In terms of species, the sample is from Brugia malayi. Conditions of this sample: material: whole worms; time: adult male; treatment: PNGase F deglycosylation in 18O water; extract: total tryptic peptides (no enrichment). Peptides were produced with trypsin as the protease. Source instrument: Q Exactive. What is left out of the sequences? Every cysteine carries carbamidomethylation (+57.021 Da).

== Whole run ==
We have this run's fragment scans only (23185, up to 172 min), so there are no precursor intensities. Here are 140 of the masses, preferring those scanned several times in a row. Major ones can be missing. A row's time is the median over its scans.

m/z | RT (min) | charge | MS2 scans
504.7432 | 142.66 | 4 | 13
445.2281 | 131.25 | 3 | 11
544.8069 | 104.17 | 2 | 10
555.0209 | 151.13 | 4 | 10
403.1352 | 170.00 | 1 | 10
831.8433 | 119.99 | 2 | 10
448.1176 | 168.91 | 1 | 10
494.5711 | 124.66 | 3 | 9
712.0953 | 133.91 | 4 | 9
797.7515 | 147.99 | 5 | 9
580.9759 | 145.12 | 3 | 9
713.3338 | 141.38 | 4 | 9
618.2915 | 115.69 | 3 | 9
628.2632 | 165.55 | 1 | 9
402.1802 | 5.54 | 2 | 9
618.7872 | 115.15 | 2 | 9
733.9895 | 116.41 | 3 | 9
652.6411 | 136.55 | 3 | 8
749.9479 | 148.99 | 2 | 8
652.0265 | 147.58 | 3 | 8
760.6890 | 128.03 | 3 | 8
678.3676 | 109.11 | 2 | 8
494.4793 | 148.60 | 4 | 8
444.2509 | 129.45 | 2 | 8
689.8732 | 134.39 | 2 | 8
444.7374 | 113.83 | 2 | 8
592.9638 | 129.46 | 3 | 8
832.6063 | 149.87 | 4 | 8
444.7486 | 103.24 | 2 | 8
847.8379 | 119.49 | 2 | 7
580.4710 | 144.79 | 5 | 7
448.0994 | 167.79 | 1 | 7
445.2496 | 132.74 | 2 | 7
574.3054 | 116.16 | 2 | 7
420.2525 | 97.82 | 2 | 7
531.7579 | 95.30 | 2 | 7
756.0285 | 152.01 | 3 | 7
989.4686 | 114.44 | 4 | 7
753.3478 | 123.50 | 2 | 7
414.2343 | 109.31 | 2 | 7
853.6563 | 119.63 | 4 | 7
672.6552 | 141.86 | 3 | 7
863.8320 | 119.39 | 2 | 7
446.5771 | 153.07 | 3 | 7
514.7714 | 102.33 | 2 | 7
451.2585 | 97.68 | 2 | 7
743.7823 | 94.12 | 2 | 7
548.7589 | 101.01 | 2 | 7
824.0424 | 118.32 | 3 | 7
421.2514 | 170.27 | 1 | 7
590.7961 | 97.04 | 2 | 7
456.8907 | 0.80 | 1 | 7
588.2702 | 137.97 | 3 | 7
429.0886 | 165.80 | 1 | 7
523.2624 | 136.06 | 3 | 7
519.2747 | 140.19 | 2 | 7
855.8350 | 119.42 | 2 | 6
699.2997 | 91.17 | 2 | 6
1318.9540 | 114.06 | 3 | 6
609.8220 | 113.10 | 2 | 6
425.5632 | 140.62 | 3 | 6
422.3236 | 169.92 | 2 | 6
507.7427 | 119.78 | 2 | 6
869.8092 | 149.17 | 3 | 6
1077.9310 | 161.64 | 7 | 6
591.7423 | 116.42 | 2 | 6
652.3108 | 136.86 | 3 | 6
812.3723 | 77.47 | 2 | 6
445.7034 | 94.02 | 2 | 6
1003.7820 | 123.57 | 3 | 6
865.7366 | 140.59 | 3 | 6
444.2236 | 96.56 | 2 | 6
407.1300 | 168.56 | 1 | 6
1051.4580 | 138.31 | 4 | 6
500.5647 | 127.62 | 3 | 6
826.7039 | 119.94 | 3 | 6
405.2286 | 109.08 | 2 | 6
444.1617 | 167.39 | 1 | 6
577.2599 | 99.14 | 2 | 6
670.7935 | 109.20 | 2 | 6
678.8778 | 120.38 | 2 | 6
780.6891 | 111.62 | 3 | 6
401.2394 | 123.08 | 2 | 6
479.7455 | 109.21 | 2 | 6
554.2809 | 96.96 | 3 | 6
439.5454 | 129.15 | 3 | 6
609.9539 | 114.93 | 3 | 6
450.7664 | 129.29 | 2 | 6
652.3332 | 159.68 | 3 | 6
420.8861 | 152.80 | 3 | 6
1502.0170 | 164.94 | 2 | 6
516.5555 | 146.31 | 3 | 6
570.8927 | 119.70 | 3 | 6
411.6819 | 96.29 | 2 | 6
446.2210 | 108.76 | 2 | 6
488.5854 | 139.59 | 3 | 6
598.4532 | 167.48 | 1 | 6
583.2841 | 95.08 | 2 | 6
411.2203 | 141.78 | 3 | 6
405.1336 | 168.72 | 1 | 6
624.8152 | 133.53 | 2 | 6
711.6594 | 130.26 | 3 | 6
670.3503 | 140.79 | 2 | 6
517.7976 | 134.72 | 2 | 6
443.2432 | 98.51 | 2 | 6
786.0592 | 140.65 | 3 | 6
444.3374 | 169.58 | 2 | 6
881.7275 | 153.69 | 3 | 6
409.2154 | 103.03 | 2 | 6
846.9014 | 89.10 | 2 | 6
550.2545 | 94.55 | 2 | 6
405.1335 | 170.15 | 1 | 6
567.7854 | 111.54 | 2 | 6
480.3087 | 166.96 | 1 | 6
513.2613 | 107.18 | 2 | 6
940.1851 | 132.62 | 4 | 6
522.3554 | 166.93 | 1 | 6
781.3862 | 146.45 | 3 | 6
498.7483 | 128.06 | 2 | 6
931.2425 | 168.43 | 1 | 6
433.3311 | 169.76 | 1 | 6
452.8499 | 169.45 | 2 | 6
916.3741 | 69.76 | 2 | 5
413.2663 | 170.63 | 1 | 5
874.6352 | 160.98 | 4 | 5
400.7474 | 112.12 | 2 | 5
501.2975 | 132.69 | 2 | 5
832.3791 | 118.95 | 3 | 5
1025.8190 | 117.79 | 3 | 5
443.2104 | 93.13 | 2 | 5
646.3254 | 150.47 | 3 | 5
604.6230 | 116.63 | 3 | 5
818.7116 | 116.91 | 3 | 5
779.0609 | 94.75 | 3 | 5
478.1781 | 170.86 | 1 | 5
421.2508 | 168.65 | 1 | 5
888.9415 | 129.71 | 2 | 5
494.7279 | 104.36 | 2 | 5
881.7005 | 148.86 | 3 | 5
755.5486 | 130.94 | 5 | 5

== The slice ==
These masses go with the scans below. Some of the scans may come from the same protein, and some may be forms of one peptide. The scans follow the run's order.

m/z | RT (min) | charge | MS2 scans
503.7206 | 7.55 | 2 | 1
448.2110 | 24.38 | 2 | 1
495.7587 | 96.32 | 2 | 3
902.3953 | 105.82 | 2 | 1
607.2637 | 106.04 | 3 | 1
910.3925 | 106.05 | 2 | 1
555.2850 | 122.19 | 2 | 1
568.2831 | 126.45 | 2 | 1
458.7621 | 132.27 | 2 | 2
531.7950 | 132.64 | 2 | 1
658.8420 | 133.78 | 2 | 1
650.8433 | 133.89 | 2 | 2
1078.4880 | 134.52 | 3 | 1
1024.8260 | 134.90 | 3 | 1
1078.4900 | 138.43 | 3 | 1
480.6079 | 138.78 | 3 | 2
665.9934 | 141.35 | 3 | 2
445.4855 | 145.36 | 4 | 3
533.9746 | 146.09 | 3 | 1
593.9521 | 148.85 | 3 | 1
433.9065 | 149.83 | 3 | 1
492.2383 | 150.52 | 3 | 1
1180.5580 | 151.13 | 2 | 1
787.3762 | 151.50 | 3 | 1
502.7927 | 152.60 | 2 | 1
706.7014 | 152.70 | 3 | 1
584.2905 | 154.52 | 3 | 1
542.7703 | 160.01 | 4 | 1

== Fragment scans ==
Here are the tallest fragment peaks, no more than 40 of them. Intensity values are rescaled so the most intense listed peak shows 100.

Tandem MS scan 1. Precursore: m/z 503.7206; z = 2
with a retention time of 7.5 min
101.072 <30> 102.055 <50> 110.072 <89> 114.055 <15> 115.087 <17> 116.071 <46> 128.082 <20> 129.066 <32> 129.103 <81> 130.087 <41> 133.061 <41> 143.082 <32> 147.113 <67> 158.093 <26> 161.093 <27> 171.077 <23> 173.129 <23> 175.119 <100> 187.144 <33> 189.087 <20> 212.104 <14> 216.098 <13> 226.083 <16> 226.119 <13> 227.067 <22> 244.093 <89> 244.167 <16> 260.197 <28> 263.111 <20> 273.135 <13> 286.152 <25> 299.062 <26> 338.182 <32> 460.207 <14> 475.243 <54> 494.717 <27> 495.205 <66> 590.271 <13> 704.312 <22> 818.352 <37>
Marked peaks: {"y1": 175.119, "H immonium": 110.072, "precursor-NH3++": 495.205, "y3": 475.243, "y6": 818.352, "y2": 338.182, "a2": 161.093, "precursor-H2O++": 494.717, "y1-NH3": 158.093, "b2-H2O": 171.077, "y5": 704.312, "b2": 189.087, "y7++": 460.207, "y4": 590.271, "int. TN": 216.098}
Assignment: STNNDHYR [firm, 99%]
Protein: Bm4411 (Bm4411, A0A0K0JEJ8)

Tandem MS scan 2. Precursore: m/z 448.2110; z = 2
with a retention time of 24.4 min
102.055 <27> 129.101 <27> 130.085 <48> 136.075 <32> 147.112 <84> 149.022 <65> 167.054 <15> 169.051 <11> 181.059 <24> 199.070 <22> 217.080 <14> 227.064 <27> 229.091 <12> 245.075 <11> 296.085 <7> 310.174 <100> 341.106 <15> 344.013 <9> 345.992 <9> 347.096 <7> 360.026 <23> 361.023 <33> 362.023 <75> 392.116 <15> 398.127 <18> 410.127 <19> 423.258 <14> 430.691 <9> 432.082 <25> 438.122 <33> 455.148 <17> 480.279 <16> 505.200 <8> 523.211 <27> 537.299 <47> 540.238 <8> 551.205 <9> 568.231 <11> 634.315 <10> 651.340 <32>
Marked peaks: {"y2": 310.174, "y1": 147.112, "y1-NH3": 130.085, "y5": 537.299, "Y immonium": 136.075, "y6": 651.340, "y1-H2O": 129.101, "b2-H2O": 227.064, "a1": 102.055, "b4-H2O": 398.127, "b5-H2O": 455.148, "y4": 480.279, "b3-H2O": 341.106, "y3": 423.258, "a2": 217.080, "int. NGG": 229.091, "b2": 245.075, "b6-H2O": 568.231, "y6-NH3": 634.315}
Assignment: EDNGGIYK [firm, 99%]
Protein: UNC-52/Perlecan, putative (Bm8494, A0A4E9FES7)

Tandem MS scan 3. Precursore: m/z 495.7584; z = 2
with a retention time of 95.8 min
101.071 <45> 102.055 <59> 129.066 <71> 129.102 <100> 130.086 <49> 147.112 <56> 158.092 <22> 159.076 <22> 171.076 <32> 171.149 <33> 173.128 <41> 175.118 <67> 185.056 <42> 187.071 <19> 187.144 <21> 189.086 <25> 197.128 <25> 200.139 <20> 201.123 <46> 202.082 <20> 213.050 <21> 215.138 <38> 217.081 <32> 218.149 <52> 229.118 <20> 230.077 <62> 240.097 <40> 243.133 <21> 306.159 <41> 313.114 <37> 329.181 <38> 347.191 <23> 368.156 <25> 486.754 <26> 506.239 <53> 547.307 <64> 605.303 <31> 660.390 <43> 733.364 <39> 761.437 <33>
Marked peaks: {"y1-H2O": 129.102, "y5": 547.307, "b2": 230.077, "E immonium": 102.055, "y1": 147.112, "y2": 218.149, "y1-NH3": 130.086, "y2-NH3": 201.123, "y6": 660.390, "y3-H2O": 329.181, "b3-H2O": 313.114, "y7": 761.437, "precursor-H2O++": 486.754, "y3": 347.191, "b2-NH3": 213.050, "a2": 202.082, "y2-H2O": 200.139}
Assignment: DNTLTVEAK [firm, 99%]
Protein: Bm8701 (Bm8701, A0A0H5S1Y9)

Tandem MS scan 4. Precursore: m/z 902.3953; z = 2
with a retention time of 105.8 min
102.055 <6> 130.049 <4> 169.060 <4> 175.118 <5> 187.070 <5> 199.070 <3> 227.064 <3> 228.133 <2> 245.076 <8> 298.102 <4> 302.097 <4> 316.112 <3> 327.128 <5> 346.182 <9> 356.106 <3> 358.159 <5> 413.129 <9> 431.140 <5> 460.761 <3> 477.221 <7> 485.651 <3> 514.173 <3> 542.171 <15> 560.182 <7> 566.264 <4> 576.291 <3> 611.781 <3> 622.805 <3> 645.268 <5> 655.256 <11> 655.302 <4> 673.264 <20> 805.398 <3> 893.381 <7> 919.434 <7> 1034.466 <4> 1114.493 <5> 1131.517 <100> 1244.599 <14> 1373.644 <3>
Marked peaks: {"y10": 1131.517, "b6": 673.264, "b5-H2O": 542.171, "y11": 1244.599, "b6-H2O": 655.256, "y3": 346.182, "b4-H2O": 413.129, "int. ED": 245.076, "y4": 477.221, "b5": 560.182, "y8": 919.434, "precursor-H2O++": 893.381, "a1": 102.055, "a6": 645.268, "y1": 175.118, "int. PDN": 327.128, "b4": 431.140, "y10-NH3": 1114.493, "int. DEL": 358.159, "b2": 187.070, "b2-H2O": 169.060, "y10++": 566.264, "y9": 1034.466, "b3-H2O": 298.102, "int. GED": 302.097, "int. PDNTQV": 655.302, "int. ED-H2O": 227.064, "b3": 316.112, "y7": 805.398, "y11++": 622.805, "y12": 1373.644, "y5": 576.291, "int. QV": 228.133}
Assignment: EGEDELPDNTQVMGNR [firm, 99%]
Protein: UNC-52/Perlecan, putative (Bm8494, A0A4E9FES7)

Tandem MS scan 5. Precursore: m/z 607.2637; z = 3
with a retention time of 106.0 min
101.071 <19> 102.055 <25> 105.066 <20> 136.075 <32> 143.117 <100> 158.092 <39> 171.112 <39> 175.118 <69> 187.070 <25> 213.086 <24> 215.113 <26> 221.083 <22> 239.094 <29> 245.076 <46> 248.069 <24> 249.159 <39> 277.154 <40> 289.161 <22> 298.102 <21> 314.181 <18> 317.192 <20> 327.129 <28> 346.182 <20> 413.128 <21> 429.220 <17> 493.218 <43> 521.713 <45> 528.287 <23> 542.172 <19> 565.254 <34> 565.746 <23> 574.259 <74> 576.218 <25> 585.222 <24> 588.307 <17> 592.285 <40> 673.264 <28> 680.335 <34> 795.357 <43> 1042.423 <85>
Relative to scan 4, the neutral mass is about 15.99 Da heavier. Shared peaks include that scan's b2, b6, y1 and y3. Moved by the same mass, divided by the ion's charge: scan 4's y4 to 493.218, y5 to 592.285, y10++ to 574.259.
Marked peaks: {"y10++": 574.259, "y1": 175.118, "y4": 493.218, "y5": 592.285, "y1-NH3": 158.092, "y10-H2O++": 565.254, "b6": 673.264, "int. PDN": 327.129, "b2": 187.070, "a1": 102.055, "y10-NH3++": 565.746, "y5-CH4SO": 528.287, "y2": 289.161, "b3-H2O": 298.102, "b4-H2O": 413.128, "y3": 346.182, "Q immonium": 101.071, "b5-H2O": 542.172, "y4-CH4SO": 429.220}
Assignment: EGEDELPDNTQVM(+15.99)GNR [good, 90%]
Protein: UNC-52/Perlecan, putative (Bm8494, A0A4E9FES7)

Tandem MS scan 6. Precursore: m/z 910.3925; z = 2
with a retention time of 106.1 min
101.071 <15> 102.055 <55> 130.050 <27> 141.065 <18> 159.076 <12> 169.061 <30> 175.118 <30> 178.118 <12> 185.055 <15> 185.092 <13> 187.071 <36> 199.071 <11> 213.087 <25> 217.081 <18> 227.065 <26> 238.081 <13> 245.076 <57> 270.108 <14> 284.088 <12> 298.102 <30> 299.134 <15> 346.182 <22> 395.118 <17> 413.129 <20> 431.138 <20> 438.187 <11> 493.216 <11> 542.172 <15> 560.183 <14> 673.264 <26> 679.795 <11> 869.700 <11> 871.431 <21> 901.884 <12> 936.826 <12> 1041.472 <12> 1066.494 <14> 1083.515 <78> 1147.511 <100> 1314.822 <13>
The same neutral mass as scan 5, at another charge and at about the same time. Shared peaks include that scan's b2, b6, y1, y3 and y4.
Marked peaks: {"y10": 1147.511, "y10-CH4SO": 1083.515, "int. ED": 245.076, "a1": 102.055, "b2": 187.071, "b2-H2O": 169.061, "b3-H2O": 298.102, "y1": 175.118, "int. ED-H2O": 227.065, "b6": 673.264, "int. PD": 213.087, "y3": 346.182, "y8-CH4SO": 871.431, "b4-H2O": 413.129, "b4": 431.138, "int. ED-CO": 217.081, "b5-H2O": 542.172, "Q immonium": 101.071, "b5": 560.183, "int. PD-CO": 185.092, "a2": 159.076, "y4": 493.216}
Assignment: EGEDELPDNTQVM(+15.99)GNR [good, 90%]
Protein: UNC-52/Perlecan, putative (Bm8494, A0A4E9FES7)

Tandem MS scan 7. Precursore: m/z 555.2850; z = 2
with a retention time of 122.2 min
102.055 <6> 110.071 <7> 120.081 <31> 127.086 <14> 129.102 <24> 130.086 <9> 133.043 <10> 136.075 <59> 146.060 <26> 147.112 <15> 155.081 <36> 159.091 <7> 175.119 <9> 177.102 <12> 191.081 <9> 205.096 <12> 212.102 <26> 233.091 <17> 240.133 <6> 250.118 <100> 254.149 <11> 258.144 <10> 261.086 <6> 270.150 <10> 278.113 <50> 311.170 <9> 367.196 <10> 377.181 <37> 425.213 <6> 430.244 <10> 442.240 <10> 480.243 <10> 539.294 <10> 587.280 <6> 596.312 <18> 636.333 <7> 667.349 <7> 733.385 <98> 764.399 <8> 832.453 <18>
Marked peaks: {"a2": 250.118, "y7": 733.385, "Y immonium": 136.075, "b2": 278.113, "b3": 377.181, "int. PG": 155.081, "F immonium": 120.081, "y1-H2O": 129.102, "y8": 832.453, "y1": 147.112, "int. PG-CO": 127.086, "int. GF": 205.096, "int. GF-CO": 177.102, "int. VPG": 254.149, "y4": 480.243, "y7++": 367.196, "y2-H2O": 258.144, "y1-NH3": 130.086, "int. PGVG": 311.170, "y6": 636.333, "int. PGVGFE": 587.280, "E immonium": 102.055, "b2-NH3": 261.086}
Assignment: NYVPGVGFEK [firm, 99%]
Protein: BMA-TAG-174 (Bma-tag-174, A0A0H5SFF6)

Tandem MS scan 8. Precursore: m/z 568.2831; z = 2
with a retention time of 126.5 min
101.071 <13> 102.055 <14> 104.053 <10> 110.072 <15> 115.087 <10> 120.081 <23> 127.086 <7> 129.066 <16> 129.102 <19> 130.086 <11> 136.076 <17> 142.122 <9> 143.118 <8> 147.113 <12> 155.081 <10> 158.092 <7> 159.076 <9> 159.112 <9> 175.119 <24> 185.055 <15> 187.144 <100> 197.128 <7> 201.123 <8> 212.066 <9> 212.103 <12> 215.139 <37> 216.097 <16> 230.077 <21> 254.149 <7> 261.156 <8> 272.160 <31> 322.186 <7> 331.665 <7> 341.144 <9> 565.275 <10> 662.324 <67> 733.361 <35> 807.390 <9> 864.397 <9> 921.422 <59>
Marked peaks: {"a2": 187.144, "y6": 662.324, "y9": 921.422, "b2": 215.139, "y7": 733.361, "b3": 272.160, "y1": 175.119, "F immonium": 120.081, "E immonium": 102.055, "int. PGG": 212.103, "M immonium": 104.053, "int. PG": 155.081, "y5": 565.275, "y8": 864.397, "int. PGGE": 341.144, "y2": 322.186, "y6++": 331.665, "b2-H2O": 197.128, "y1-NH3": 158.092, "int. PG-CO": 127.086, "b3-H2O": 254.149}
Assignment: TLGMAPGGEFR [firm, 99%]
Protein: Bm3903 (Bm3903, A0A0H5SHN4)

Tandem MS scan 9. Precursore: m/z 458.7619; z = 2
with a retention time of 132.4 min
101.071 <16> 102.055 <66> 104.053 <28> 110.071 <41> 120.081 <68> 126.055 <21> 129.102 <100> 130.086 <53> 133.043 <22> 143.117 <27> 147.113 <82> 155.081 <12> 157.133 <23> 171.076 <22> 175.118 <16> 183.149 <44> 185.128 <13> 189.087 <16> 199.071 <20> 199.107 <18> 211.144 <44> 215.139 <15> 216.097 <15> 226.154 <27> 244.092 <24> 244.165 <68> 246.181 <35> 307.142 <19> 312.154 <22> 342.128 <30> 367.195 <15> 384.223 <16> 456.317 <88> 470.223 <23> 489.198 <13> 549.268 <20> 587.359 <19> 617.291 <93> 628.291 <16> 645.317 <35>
Marked peaks: {"y1-H2O": 129.102, "y4": 456.317, "y1": 147.113, "a1": 102.055, "y1-NH3": 130.086, "y2": 246.181, "M immonium": 104.053, "b3-H2O": 312.154, "b2-H2O": 199.071, "y5": 587.359, "a2": 189.087}
Assignment: ESLMPIVK [firm, 99%]
Protein: UTP--glucose-1-phosphate uridylyltransferase (Bm13963, A0A1I9G4L1)

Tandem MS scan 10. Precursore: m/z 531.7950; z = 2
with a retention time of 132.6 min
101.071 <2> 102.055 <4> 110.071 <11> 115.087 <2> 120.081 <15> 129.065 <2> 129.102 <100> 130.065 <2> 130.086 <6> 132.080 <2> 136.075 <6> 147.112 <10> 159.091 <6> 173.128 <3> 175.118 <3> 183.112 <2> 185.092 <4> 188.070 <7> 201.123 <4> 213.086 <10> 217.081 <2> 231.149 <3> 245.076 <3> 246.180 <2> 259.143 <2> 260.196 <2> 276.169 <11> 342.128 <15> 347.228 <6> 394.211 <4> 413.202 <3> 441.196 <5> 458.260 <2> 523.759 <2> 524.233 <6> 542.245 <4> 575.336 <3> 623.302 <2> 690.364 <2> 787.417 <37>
Marked peaks: {"y1-H2O": 129.102, "y7": 787.417, "int. PDE": 342.128, "F immonium": 120.081, "b2": 276.169, "y1": 147.112, "y1-NH3": 130.086, "y3": 347.228, "int. PDEV": 441.196, "y7++": 394.211, "int. PDEVT": 542.245, "E immonium": 102.055, "y5": 575.336, "b2-NH3": 259.143, "y6": 690.364, "y8++": 458.260, "y2": 246.180}
Assignment: FKPDEVTVK [firm, 99%]
Protein: Bm8701 (Bm8701, A0A0H5S1Y9)

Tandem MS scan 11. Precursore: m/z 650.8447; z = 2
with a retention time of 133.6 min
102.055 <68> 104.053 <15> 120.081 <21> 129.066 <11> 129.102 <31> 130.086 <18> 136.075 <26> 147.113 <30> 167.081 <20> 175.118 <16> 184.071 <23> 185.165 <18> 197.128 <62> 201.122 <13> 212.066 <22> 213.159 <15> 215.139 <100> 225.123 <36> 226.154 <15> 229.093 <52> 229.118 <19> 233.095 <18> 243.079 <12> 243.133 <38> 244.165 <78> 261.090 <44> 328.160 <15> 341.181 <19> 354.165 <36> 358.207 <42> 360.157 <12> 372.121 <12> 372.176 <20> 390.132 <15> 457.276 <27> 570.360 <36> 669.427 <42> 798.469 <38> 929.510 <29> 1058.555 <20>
Marked peaks: {"a2": 215.139, "y2": 244.165, "a1": 102.055, "int. EM": 261.090, "y6": 669.427, "y3": 358.207, "b2": 243.133, "y7": 798.469, "b2-H2O": 225.123, "b3-H2O": 354.165, "y5": 570.360, "y1-H2O": 129.102, "y1": 147.113, "y8": 929.510, "y4": 457.276, "y9": 1058.555, "b3": 372.176, "int. EV": 229.118, "y3-NH3": 341.181, "int. VI-CO": 185.165, "y1-NH3": 130.086, "int. EM-CO": 233.095, "int. EME": 390.132, "int. VI": 213.159, "M immonium": 104.053, "y2-H2O": 226.154, "int. EV-CO": 201.122, "int. EME-H2O": 372.121, "int. EM-H2O": 243.079, "int. MEV": 360.157}
Assignment: ELEMEVIVNPK [firm, 99%]
Protein: UTP--glucose-1-phosphate uridylyltransferase (Bm13963, A0A1I9G4L1)

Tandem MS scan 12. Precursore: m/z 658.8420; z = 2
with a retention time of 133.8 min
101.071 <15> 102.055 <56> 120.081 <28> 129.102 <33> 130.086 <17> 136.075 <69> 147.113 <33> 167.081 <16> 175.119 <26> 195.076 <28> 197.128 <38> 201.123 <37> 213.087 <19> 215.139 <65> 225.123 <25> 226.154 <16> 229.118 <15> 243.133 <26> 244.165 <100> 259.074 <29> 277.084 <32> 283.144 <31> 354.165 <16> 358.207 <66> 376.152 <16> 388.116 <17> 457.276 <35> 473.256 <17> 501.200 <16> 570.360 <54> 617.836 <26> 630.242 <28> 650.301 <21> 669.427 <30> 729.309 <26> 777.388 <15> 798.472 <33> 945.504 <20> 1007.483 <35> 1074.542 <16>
Relative to scan 11, this peptide measures about 15.99 Da heavier. Recurring here: that scan's b2, y1, y2, y3, y4, y5, y6 and y7. Moved by the same mass: that scan's y8 to 945.504, y9 to 1074.542.
Marked peaks: {"y2": 244.165, "y3": 358.207, "a2": 215.139, "a1": 102.055, "y5": 570.360, "int. EV-CO": 201.123, "y4": 457.276, "y1": 147.113, "y1-H2O": 129.102, "y7": 798.472, "int. EM(+15.99)": 277.084, "y6": 669.427, "int. EM(+15.99)-H2O": 259.074, "b5-H2O": 630.242, "b6-H2O": 729.309, "b2": 243.133, "b2-H2O": 225.123, "y8": 945.504, "y1-NH3": 130.086, "y8++": 473.256, "b4-H2O": 501.200, "b3-H2O": 354.165, "y9": 1074.542, "int. M(+15.99)EV": 376.152, "y2-H2O": 226.154, "int. EV": 229.118}
Assignment: ELEM(+15.99)EVIVNPK [firm, 99%]
Protein: UTP--glucose-1-phosphate uridylyltransferase (Bm13963, A0A1I9G4L1)

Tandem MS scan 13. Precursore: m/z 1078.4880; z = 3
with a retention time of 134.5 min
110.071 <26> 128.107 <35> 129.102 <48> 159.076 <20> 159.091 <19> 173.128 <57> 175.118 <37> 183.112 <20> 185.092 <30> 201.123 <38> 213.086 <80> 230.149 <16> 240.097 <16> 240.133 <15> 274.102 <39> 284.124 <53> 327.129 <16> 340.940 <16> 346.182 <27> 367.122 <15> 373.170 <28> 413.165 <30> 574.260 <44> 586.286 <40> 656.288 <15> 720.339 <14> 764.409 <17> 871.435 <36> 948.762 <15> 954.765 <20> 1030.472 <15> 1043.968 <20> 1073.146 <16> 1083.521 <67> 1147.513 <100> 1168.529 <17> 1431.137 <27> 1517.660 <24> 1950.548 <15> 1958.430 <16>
Compared with scan 6, this peptide measures about 1413.67 Da heavier. Shared peaks include that scan's y1, y3 and y10.
Marked peaks: {"y10": 1147.513, "int. DP": 213.086, "y10-CH4SO": 1083.521, "a2": 173.128, "int. PDA": 284.124, "y10++": 574.260, "int. TGD": 274.102, "b2": 201.123, "y1": 175.118, "y8-CH4SO": 871.435, "int. DP-CO": 185.092, "int. PDAE": 413.165, "b4": 373.170, "y25++": 1431.137, "y3": 346.182, "b19++": 1043.968, "b2-H2O": 183.112, "int. TG": 159.076, "W immonium": 159.091, "y20++": 1168.529, "int. PDN": 327.129, "a3": 230.149, "b7": 656.288, "b3-H2O": 240.133, "y6": 720.339}
Assignment: VTGDPDAEITWTKEGEDELPDNTQVM(+15.99)GNR [good, 90%]
Protein: UNC-52/Perlecan, putative (Bm8494, A0A4E9FES7)

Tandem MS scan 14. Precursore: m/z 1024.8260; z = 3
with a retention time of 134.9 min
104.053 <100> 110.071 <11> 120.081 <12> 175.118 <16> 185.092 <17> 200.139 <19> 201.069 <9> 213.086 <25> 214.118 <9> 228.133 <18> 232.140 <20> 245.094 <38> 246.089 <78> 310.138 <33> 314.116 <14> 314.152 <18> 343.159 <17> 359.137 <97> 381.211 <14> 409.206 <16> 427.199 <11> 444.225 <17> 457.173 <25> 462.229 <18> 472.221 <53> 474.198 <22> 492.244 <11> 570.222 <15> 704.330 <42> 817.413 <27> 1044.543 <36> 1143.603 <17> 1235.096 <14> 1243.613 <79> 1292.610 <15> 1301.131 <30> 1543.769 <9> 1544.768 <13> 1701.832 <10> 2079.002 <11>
Marked peaks: {"M immonium": 104.053, "b3": 359.137, "y24++": 1243.613, "int. MN": 246.089, "b4": 472.221, "y6": 704.330, "b2": 245.094, "y9": 1044.543, "int. DPP": 310.138, "y25++": 1301.131, "y7": 817.413, "int. DP": 213.086, "int. MNID": 474.198, "y2": 232.140, "int. NI-CO": 200.139, "y4": 462.229, "int. NI": 228.133, "int. DP-CO": 185.092, "a4": 444.225, "int. NID": 343.159, "y10": 1143.603, "y7++": 409.206, "y1": 175.118, "b5-NH3": 570.222, "y25-NH3++": 1292.610, "y24-NH3++": 1235.096, "y15 isotope": 1544.768, "F immonium": 120.081, "y17": 1701.832, "int. VN": 214.118, "y15": 1543.769}
Assignment: (+42.01)-AMNIDPPDVTFQASGGNATVNIINQTEGR [good, 90%]
Protein: Bm4411 (Bm4411, A0A0K0JEJ8)

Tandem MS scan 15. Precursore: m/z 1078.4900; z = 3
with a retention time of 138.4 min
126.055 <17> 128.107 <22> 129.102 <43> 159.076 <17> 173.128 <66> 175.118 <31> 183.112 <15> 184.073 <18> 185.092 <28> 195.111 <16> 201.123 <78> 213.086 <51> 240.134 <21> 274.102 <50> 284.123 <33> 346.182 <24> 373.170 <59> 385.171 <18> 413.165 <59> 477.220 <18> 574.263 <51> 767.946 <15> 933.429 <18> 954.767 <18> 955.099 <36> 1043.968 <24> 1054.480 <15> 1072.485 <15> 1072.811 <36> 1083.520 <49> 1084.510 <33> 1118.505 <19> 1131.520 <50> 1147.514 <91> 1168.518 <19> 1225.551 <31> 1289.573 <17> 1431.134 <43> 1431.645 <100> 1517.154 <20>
Same precursor as scan 13, but 4 min later. Shared peaks include that scan's b4, b19++, y1, y3, y10, y10++, y20++ and y25++.
Marked peaks: {"y25++ isotope": 1431.645, "y10": 1147.514, "b2": 201.123, "a2": 173.128, "int. PDAE": 413.165, "b4": 373.170, "int. DP": 213.086, "y10++": 574.263, "int. TGD": 274.102, "y25++": 1431.134, "precursor-NH3+++": 1072.811, "int. PDA": 284.123, "y1": 175.118, "int. DP-CO": 185.092, "b19++": 1043.968, "y3": 346.182, "b3-H2O": 240.134, "y27++": 1517.154, "y20++": 1168.518, "y22++": 1289.573, "int. TG": 159.076, "b2-H2O": 183.112, "precursor-H2O+++": 1072.485}
Assignment: VTGDPDAEITWTKEGEDELPDNTQVM(+15.99)GNR [good, 85%]; alternatively another sequence or form [speculative, 15%]
Protein: UNC-52/Perlecan, putative (Bm8494, A0A4E9FES7)

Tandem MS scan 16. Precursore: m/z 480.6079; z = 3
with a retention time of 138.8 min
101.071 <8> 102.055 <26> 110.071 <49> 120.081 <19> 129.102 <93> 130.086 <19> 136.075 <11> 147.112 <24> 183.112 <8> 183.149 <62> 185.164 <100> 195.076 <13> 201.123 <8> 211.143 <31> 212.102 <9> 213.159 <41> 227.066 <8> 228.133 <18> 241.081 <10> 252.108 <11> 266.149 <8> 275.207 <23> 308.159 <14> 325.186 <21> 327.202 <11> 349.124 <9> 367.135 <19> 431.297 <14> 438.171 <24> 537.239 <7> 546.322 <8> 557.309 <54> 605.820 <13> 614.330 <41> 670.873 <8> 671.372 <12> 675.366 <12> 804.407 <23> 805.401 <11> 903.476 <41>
Marked peaks: {"a2": 185.164, "y1-H2O": 129.102, "int. PI-CO": 183.149, "y10++": 557.309, "y8": 903.476, "b2": 213.159, "y11++": 614.330, "int. PI": 211.143, "E immonium": 102.055, "y1": 147.112, "y7": 804.407, "y2": 275.207, "int. LNP": 325.186, "y1-NH3": 130.086, "int. LN": 228.133, "y4": 431.297, "y11-NH3++": 605.820, "y6": 675.366, "y12++ isotope": 671.372, "b3": 327.202, "int. NP": 212.102, "y12++": 670.873, "y5": 546.322}
Assignment: VLNPIVEEDGVKK [firm, 99%]
Protein: Bm8701 (Bm8701, A0A0H5S1Y9)

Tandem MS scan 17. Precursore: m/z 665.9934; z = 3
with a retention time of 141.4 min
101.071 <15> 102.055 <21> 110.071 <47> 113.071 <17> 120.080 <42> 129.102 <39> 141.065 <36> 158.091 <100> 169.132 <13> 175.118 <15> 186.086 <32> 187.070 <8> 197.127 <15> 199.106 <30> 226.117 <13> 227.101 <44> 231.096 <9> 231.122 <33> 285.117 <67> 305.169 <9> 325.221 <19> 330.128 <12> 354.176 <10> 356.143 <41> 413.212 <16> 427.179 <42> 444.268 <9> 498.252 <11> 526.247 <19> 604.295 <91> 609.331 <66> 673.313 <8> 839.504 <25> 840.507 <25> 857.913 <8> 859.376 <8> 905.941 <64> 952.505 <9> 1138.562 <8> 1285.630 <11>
Marked peaks: {"a2": 158.091, "y16+++": 604.295, "y2": 285.117, "y5": 609.331, "y16++": 905.941, "H immonium": 110.071, "int. PE": 227.101, "F immonium": 120.080, "int. APEE": 427.179, "int. PEE": 356.143, "b2": 186.086, "int. PE-CO": 199.106, "E immonium": 102.055, "int. PEEAV": 526.247, "int. PVK": 325.221, "y3": 413.212, "int. PV": 197.127, "int. PV-CO": 169.132, "int. EEA": 330.128, "y11": 1285.630, "y8": 952.505, "int. TE": 231.096, "y5++": 305.169, "int. PEEAVF": 673.313, "y10": 1138.562, "int. AD": 187.070}
Assignment: NAPEEAVFADTEIPVKHE [good, 90%]
Protein: Bm8701 (Bm8701, A0A0H5S1Y9)

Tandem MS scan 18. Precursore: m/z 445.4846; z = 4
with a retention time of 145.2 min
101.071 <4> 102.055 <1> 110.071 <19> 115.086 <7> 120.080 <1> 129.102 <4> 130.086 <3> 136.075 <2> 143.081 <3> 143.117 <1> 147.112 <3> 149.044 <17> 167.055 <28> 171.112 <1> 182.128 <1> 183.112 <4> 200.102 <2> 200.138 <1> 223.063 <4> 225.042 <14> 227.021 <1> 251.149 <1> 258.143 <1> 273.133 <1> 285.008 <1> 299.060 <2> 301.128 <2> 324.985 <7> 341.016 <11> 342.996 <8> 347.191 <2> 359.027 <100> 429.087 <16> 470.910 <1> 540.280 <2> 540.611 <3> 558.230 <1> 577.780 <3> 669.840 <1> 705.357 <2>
Marked peaks: {"H immonium": 110.071, "a2": 115.086, "Q immonium": 101.071, "y1-H2O": 129.102, "b2": 143.081, "y1": 147.112, "y9++": 577.780, "y1-NH3": 130.086, "y12++": 705.357, "Y immonium": 136.075, "y3": 347.191, "y2-H2O": 258.143, "E immonium": 102.055, "y11++": 669.840}
Assignment: AAQVAAIHYEQHIAEK [good, 90%]
Protein: BMA-ERL-1 (Bma-erl-1, A0A0J9Y9B3)

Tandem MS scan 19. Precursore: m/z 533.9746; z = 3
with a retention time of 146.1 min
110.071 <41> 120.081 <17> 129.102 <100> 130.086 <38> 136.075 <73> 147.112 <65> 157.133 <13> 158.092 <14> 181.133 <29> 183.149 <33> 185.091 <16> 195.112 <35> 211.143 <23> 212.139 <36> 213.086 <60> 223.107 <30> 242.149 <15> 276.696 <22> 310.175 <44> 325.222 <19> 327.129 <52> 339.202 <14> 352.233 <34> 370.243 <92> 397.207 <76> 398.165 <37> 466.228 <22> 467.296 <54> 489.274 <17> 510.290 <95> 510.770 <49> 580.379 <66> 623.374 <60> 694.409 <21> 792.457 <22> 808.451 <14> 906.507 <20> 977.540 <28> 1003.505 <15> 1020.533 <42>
Marked peaks: {"y1-H2O": 129.102, "y4": 510.290, "b3": 370.243, "y3": 397.207, "Y immonium": 136.075, "b5": 580.379, "y1": 147.112, "y5": 623.374, "int. PD": 213.086, "b4": 467.296, "int. PDN": 327.129, "y9++": 510.770, "y2": 310.175, "y9": 1020.533, "y1-NH3": 130.086, "int. PDNA": 398.165, "b3-H2O": 352.233, "int. PL-CO": 183.149, "b9": 977.540, "int. PL": 211.143, "b7": 792.457, "y6": 694.409, "b8": 906.507, "b9++": 489.274, "int. PD-CO": 185.091, "int. IQ": 242.149, "y9-NH3": 1003.505, "y7": 808.451, "int. IQP": 339.202}
Assignment: KIQPLPDNAIISYK [firm, 99%]
Protein: UTP--glucose-1-phosphate uridylyltransferase (Bm13963, A0A1I9G4L1)

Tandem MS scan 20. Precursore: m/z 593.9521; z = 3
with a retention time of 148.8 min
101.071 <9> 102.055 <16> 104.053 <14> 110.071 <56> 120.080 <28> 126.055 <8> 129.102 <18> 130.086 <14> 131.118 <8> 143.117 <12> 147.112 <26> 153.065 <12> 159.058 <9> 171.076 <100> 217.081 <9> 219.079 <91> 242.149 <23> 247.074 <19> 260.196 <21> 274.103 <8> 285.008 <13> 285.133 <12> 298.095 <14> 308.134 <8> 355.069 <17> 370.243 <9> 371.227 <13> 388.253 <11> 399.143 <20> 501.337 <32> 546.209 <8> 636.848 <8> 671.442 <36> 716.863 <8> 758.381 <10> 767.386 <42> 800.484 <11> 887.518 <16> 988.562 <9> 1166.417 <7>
Marked peaks: {"a2": 219.079, "H immonium": 110.071, "y13++": 767.386, "y6": 671.442, "y4": 501.337, "F immonium": 120.080, "y1": 147.112, "int. LQ": 242.149, "y2": 260.196, "int. TCH": 399.143, "b2": 247.074, "y1-H2O": 129.102, "E immonium": 102.055, "y8": 887.518, "M immonium": 104.053, "int. CH": 298.095, "y1-NH3": 130.086, "y3-NH3": 371.227, "int. HF": 285.133, "y3": 388.253, "y7": 800.484, "y13-H2O++": 758.381, "y3-H2O": 370.243, "y9": 988.562, "Q immonium": 101.071, "int. SE": 217.081, "y12++": 716.863, "y11++": 636.848, "int. SEG": 274.103, "int. TCHF": 546.209, "b10": 1166.417}
Assignment: DMTCHFTSEGILQIK [firm, 99%]
Protein: Bm8701 (Bm8701, A0A0H5S1Y9)

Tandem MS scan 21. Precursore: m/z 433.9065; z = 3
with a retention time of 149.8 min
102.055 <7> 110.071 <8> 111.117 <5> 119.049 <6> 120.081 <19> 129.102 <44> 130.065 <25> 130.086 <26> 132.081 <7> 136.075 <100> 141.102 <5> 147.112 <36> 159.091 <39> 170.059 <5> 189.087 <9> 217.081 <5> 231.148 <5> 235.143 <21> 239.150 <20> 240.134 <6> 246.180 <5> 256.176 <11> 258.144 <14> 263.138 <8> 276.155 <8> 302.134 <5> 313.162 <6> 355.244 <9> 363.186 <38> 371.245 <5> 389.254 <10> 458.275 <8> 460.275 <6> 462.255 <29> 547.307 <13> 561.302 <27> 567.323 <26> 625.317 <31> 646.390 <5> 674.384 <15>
Marked peaks: {"y1-H2O": 129.102, "W immonium": 159.091, "y1": 147.112, "y1-NH3": 130.086, "b5": 567.323, "b2-NH3": 239.150, "b2-NH3++": 120.081, "y5": 547.307, "b2": 256.176, "b3": 355.244, "y4": 460.275, "y2": 246.180, "int. SDV": 302.134}
Assignment: VRVPDWSDVVK [firm, 99%]
Protein: 40S ribosomal protein S19S, putative (bma-rps-19.2, A0A0K0J045)

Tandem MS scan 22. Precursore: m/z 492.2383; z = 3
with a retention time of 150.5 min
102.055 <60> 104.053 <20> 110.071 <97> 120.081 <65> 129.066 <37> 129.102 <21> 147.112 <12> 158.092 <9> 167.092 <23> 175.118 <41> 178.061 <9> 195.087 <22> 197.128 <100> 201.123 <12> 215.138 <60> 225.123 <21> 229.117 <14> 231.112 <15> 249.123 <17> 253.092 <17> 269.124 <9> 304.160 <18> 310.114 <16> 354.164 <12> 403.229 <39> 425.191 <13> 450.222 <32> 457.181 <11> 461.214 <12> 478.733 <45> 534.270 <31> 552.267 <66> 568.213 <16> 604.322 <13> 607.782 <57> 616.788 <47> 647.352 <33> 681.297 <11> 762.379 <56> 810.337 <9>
Marked peaks: {"H immonium": 110.071, "y9++": 552.267, "F immonium": 120.081, "a2": 215.138, "a1": 102.055, "y10-H2O++": 607.782, "y6": 762.379, "y10++": 616.788, "y8++": 478.733, "y1": 175.118, "y3": 403.229, "y5": 647.352, "y7++": 450.222, "y4": 534.270, "int. GH-CO": 167.092, "int. GH": 195.087, "b2-H2O": 225.123, "M immonium": 104.053, "y2": 304.160, "int. HD": 253.092, "int. GHD": 310.114, "int. DL": 229.117, "b3-H2O": 354.164, "int. DL-CO": 201.123, "int. FGHD": 457.181, "b7-H2O": 810.337, "y1-NH3": 158.092}
Assignment: EIEFGHDLMVER [firm, 99%]
Protein: Bm10411 (Bm10411, A0A0K0IN57)

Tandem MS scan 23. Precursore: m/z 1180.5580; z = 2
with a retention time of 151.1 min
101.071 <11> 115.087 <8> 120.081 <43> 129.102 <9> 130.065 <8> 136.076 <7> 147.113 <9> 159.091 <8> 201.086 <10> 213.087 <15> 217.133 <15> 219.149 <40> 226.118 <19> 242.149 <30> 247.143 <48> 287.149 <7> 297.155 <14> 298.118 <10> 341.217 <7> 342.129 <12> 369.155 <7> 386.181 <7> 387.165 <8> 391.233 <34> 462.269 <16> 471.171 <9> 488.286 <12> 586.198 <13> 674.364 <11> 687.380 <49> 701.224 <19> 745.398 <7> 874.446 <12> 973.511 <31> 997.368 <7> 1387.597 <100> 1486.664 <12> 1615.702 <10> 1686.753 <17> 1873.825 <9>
Marked peaks: {"y12": 1387.597, "y6": 687.380, "b2": 247.143, "F immonium": 120.081, "a2": 219.149, "y3": 391.233, "b8": 973.511, "int. IQ": 242.149, "int. PDEEDD": 701.224, "int. PQ": 226.118, "y15": 1686.753, "y4": 462.269, "int. PD": 213.087, "int. PQA": 297.155, "int. PDEED": 586.198, "y13": 1486.664, "b7": 874.446, "b4": 488.286, "int. PDE": 342.129, "Q immonium": 101.071, "b5": 674.364, "int. AE": 201.086, "y14": 1615.702, "int. PDEE": 471.171, "y1": 147.113, "y1-H2O": 129.102, "int. WAE": 387.165, "W immonium": 159.091, "b6": 745.398, "int. WAE-H2O": 369.155, "int. VIQ": 341.217, "int. QWA": 386.181}
Assignment: FVIQWAEVPDEEDDPQAPFK [firm, 99%]
Protein: Bm4411 (Bm4411, A0A0K0JEJ8)

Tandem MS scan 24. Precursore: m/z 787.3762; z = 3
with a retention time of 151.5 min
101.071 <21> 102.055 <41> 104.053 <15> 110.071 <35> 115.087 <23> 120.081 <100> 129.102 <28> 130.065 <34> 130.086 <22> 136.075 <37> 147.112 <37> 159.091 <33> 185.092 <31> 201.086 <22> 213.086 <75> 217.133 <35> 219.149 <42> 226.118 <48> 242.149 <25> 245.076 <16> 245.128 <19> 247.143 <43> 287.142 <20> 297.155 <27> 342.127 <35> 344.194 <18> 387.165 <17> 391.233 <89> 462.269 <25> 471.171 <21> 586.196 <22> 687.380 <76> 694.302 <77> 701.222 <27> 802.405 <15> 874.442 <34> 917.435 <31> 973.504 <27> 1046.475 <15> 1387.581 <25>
Same neutral mass as scan 23, in a different charge state and at about the same time. The peaks in common include scan 23's b2, b7, b8, y1, y3, y4 and y6.
Marked peaks: {"F immonium": 120.081, "y3": 391.233, "y12++": 694.302, "y6": 687.380, "int. PD": 213.086, "int. PQ": 226.118, "b2": 247.143, "a2": 219.149, "E immonium": 102.055, "y1": 147.112, "int. PDE": 342.127, "int. PF-CO": 217.133, "b7": 874.442, "W immonium": 159.091, "y8": 917.435, "int. PD-CO": 185.092, "y1-H2O": 129.102, "int. PDEEDD": 701.222, "b8": 973.504, "int. PQA": 297.155, "int. IQ": 242.149, "y4": 462.269, "int. PDEED": 586.196, "y1-NH3": 130.086, "int. AE": 201.086, "Q immonium": 101.071, "int. PDEE": 471.171, "int. PF": 245.128, "y6++": 344.194, "int. WAE": 387.165, "int. DE": 245.076, "y9": 1046.475, "y7": 802.405}
Assignment: FVIQWAEVPDEEDDPQAPFK [firm, 99%]
Protein: Bm4411 (Bm4411, A0A0K0JEJ8)

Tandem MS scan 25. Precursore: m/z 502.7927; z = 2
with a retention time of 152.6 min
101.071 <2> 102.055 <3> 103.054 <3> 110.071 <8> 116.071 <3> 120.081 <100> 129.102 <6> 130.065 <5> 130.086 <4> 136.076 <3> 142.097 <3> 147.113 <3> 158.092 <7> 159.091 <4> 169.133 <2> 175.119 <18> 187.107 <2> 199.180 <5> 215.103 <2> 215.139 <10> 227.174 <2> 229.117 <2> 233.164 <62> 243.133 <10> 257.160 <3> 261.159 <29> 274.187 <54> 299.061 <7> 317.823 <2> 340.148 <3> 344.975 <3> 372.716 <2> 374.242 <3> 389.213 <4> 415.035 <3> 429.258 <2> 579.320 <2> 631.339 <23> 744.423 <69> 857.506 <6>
Marked peaks: {"F immonium": 120.081, "y6": 744.423, "a2": 233.164, "y2": 274.187, "b2": 261.159, "y5": 631.339, "y1": 175.119, "int. LE-CO": 215.139, "int. LE": 243.133, "y1-NH3": 158.092, "y7": 857.506, "int. LL-CO": 199.180, "y3": 389.213, "y2-NH3": 257.160, "E immonium": 102.055, "b3": 374.242, "int. LL": 227.174, "int. DV-CO": 187.107, "int. DV": 215.103, "y7++": 429.258, "y6++": 372.716, "int. LD": 229.117}
Assignment: FLLELDVR [firm, 99%]
Protein: Bm8701 (Bm8701, A0A0H5S1Y9)

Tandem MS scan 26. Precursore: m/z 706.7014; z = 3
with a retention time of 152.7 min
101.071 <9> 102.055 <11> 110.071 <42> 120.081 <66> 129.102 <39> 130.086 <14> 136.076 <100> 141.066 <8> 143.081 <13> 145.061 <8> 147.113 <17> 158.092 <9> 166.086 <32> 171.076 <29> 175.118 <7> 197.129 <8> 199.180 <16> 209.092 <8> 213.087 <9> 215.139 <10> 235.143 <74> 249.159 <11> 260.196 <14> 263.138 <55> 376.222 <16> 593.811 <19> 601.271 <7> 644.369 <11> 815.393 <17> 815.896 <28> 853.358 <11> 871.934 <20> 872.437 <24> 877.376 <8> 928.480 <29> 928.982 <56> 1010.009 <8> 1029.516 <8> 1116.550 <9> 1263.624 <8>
Marked peaks: {"Y immonium": 136.076, "a2": 235.143, "F immonium": 120.081, "y17++ isotope": 928.982, "b2": 263.138, "H immonium": 110.071, "y1-H2O": 129.102, "y17++": 928.480, "y15++ isotope": 815.896, "y16++ isotope": 872.437, "y16++": 871.934, "b11++": 593.811, "y15++": 815.393, "y1": 147.113, "b3": 376.222, "y1-NH3": 130.086, "y2": 260.196, "y10": 1116.550, "int. PD": 213.087, "Q immonium": 101.071, "y9": 1029.516, "y11": 1263.624, "y18++": 1010.009}
Assignment: VYLIGTAHFSPDSQQDVLK [firm, 99%]
Protein: Bm3903 (Bm3903, A0A0H5SHN4)

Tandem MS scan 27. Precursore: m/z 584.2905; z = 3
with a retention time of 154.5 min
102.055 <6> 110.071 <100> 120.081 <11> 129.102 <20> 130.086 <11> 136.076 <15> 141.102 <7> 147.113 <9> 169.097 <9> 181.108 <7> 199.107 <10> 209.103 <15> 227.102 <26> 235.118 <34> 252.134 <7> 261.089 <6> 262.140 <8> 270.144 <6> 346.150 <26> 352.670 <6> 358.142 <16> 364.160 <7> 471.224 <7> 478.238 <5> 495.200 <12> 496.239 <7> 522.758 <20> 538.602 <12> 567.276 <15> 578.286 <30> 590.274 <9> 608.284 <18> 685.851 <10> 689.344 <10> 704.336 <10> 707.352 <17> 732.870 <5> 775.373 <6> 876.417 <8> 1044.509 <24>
Marked peaks: {"H immonium": 110.071, "b2": 235.118, "precursor-H2O+++": 578.286, "b3-H2O": 346.150, "int. PE": 227.102, "y10": 1044.509, "y1-H2O": 129.102, "y10++": 522.758, "b5": 608.284, "b6": 707.352, "int. PEM": 358.142, "int. AH": 209.103, "y5": 567.276, "b4": 495.200, "y15+++": 538.602, "y1-NH3": 130.086, "F immonium": 120.081, "b6-H2O": 689.344, "y6": 704.336, "int. PE-CO": 199.107, "y1": 147.113, "b5-H2O": 590.274, "int. PA": 169.097, "y8": 876.417, "y2": 262.140, "int. PA-CO": 141.102, "b3": 364.160, "y4": 496.239, "int. PEML": 471.224, "int. PAT-H2O": 252.134, "int. AH-CO": 181.108, "int. EM": 261.089, "int. PAT": 270.144, "y6++": 352.670, "y7": 775.373, "E immonium": 102.055, "int. PATAH": 478.238}
Assignment: HPEMLVPATAHASFDK [firm, 99%]
Protein: sphinganine-1-phosphate aldolase (Bm18217, A0A4E9EX23)

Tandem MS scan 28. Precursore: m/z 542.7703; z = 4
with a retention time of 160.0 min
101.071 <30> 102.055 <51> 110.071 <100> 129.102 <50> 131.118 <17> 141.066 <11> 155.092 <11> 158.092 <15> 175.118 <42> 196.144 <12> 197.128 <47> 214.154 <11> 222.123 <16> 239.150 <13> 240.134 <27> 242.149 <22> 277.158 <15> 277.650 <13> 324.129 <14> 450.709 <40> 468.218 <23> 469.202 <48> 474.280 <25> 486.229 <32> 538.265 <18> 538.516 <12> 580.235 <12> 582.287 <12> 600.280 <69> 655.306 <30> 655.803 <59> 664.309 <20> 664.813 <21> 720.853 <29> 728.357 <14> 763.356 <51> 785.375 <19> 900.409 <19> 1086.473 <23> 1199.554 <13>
Marked peaks: nothing assigned
Assignment: unknown

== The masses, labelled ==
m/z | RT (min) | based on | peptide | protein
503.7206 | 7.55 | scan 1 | STNNDHYR | Bm4411 (A0A0K0JEJ8)
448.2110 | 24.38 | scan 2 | EDNGGIYK | UNC-52/Perlecan, putative (A0A4E9FES7)
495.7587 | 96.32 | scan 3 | DNTLTVEAK | Bm8701 (A0A0H5S1Y9)
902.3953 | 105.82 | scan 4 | EGEDELPDNTQVMGNR | UNC-52/Perlecan, putative (A0A4E9FES7)
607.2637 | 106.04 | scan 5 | EGEDELPDNTQVM(+15.99)GNR | UNC-52/Perlecan, putative (A0A4E9FES7)
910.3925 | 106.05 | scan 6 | EGEDELPDNTQVM(+15.99)GNR | UNC-52/Perlecan, putative (A0A4E9FES7)
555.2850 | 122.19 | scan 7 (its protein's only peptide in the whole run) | NYVPGVGFEK | Bma-tag-174 (rests on one peptide)
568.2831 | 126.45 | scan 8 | TLGMAPGGEFR | Bm3903 (A0A0H5SHN4)
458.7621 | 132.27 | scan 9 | ESLMPIVK | UTP--glucose-1-phosphate uridylyltransferase (A0A1I9G4L1)
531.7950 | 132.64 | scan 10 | FKPDEVTVK | Bm8701 (A0A0H5S1Y9)
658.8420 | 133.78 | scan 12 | ELEM(+15.99)EVIVNPK | UTP--glucose-1-phosphate uridylyltransferase (A0A1I9G4L1)
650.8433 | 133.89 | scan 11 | ELEMEVIVNPK | UTP--glucose-1-phosphate uridylyltransferase (A0A1I9G4L1)
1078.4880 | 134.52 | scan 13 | VTGDPDAEITWTKEGEDELPDNTQVM(+15.99)GNR | UNC-52/Perlecan, putative (A0A4E9FES7)
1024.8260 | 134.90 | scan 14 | (+42.01)-AMNIDPPDVTFQASGGNATVNIINQTEGR | Bm4411 (A0A0K0JEJ8)
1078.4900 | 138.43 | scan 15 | VTGDPDAEITWTKEGEDELPDNTQVM(+15.99)GNR | UNC-52/Perlecan, putative (A0A4E9FES7)
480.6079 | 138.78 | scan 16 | VLNPIVEEDGVKK | Bm8701 (A0A0H5S1Y9)
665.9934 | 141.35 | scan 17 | NAPEEAVFADTEIPVKHE | Bm8701 (A0A0H5S1Y9)
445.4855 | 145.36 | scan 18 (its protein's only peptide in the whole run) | AAQVAAIHYEQHIAEK | Bma-erl-1 (rests on one peptide)
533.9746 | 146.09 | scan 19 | KIQPLPDNAIISYK | UTP--glucose-1-phosphate uridylyltransferase (A0A1I9G4L1)
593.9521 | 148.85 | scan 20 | DMTCHFTSEGILQIK | Bm8701 (A0A0H5S1Y9)
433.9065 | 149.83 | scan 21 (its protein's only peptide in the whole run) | VRVPDWSDVVK | bma-rps-19.2 (rests on one peptide)
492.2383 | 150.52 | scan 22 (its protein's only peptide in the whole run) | EIEFGHDLMVER | Bm10411 (A0A0K0IN57) (rests on one peptide)
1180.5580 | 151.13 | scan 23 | FVIQWAEVPDEEDDPQAPFK | Bm4411 (A0A0K0JEJ8)
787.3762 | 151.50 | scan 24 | FVIQWAEVPDEEDDPQAPFK | Bm4411 (A0A0K0JEJ8)
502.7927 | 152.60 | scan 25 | FLLELDVR | Bm8701 (A0A0H5S1Y9)
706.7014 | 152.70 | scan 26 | VYLIGTAHFSPDSQQDVLK | Bm3903 (A0A0H5SHN4)
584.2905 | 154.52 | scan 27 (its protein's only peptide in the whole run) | HPEMLVPATAHASFDK | sphinganine-1-phosphate aldolase (A0A4E9EX23) (rests on one peptide)
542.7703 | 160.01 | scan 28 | unknown | -

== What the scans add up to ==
- Scans 1, 14, 23 and 24: 3 peptides of Bm4411 (Bm4411, A0A0K0JEJ8). These scans cover residues 2-30, 37-44 and 74-93 of its 108 residues.
- Scans 2, 4, 5, 6, 13 and 15: 3 peptides of UNC-52/Perlecan, putative (Bm8494, A0A4E9FES7). These scans cover residues 2471-2499 and 2507-2514 of its 3391 residues.
- Scans 3, 10, 16, 17, 20 and 25: 6 peptides of Bm8701 (Bm8701, A0A0H5S1Y9). These scans cover residues 86-106, 108-116, 121-129, 153-167 and 171-188 of its 188 residues.
- Scans 8 and 26: 2 peptides of Bm3903 (Bm3903, A0A0H5SHN4). These scans cover residues 194-212 and 281-291 of its 484 residues.
- Scans 9, 11, 12 and 19: 3 peptides of UTP--glucose-1-phosphate uridylyltransferase (Bm13963, A0A1I9G4L1). These scans cover residues 110-123, 233-240 and 379-389 of its 540 residues.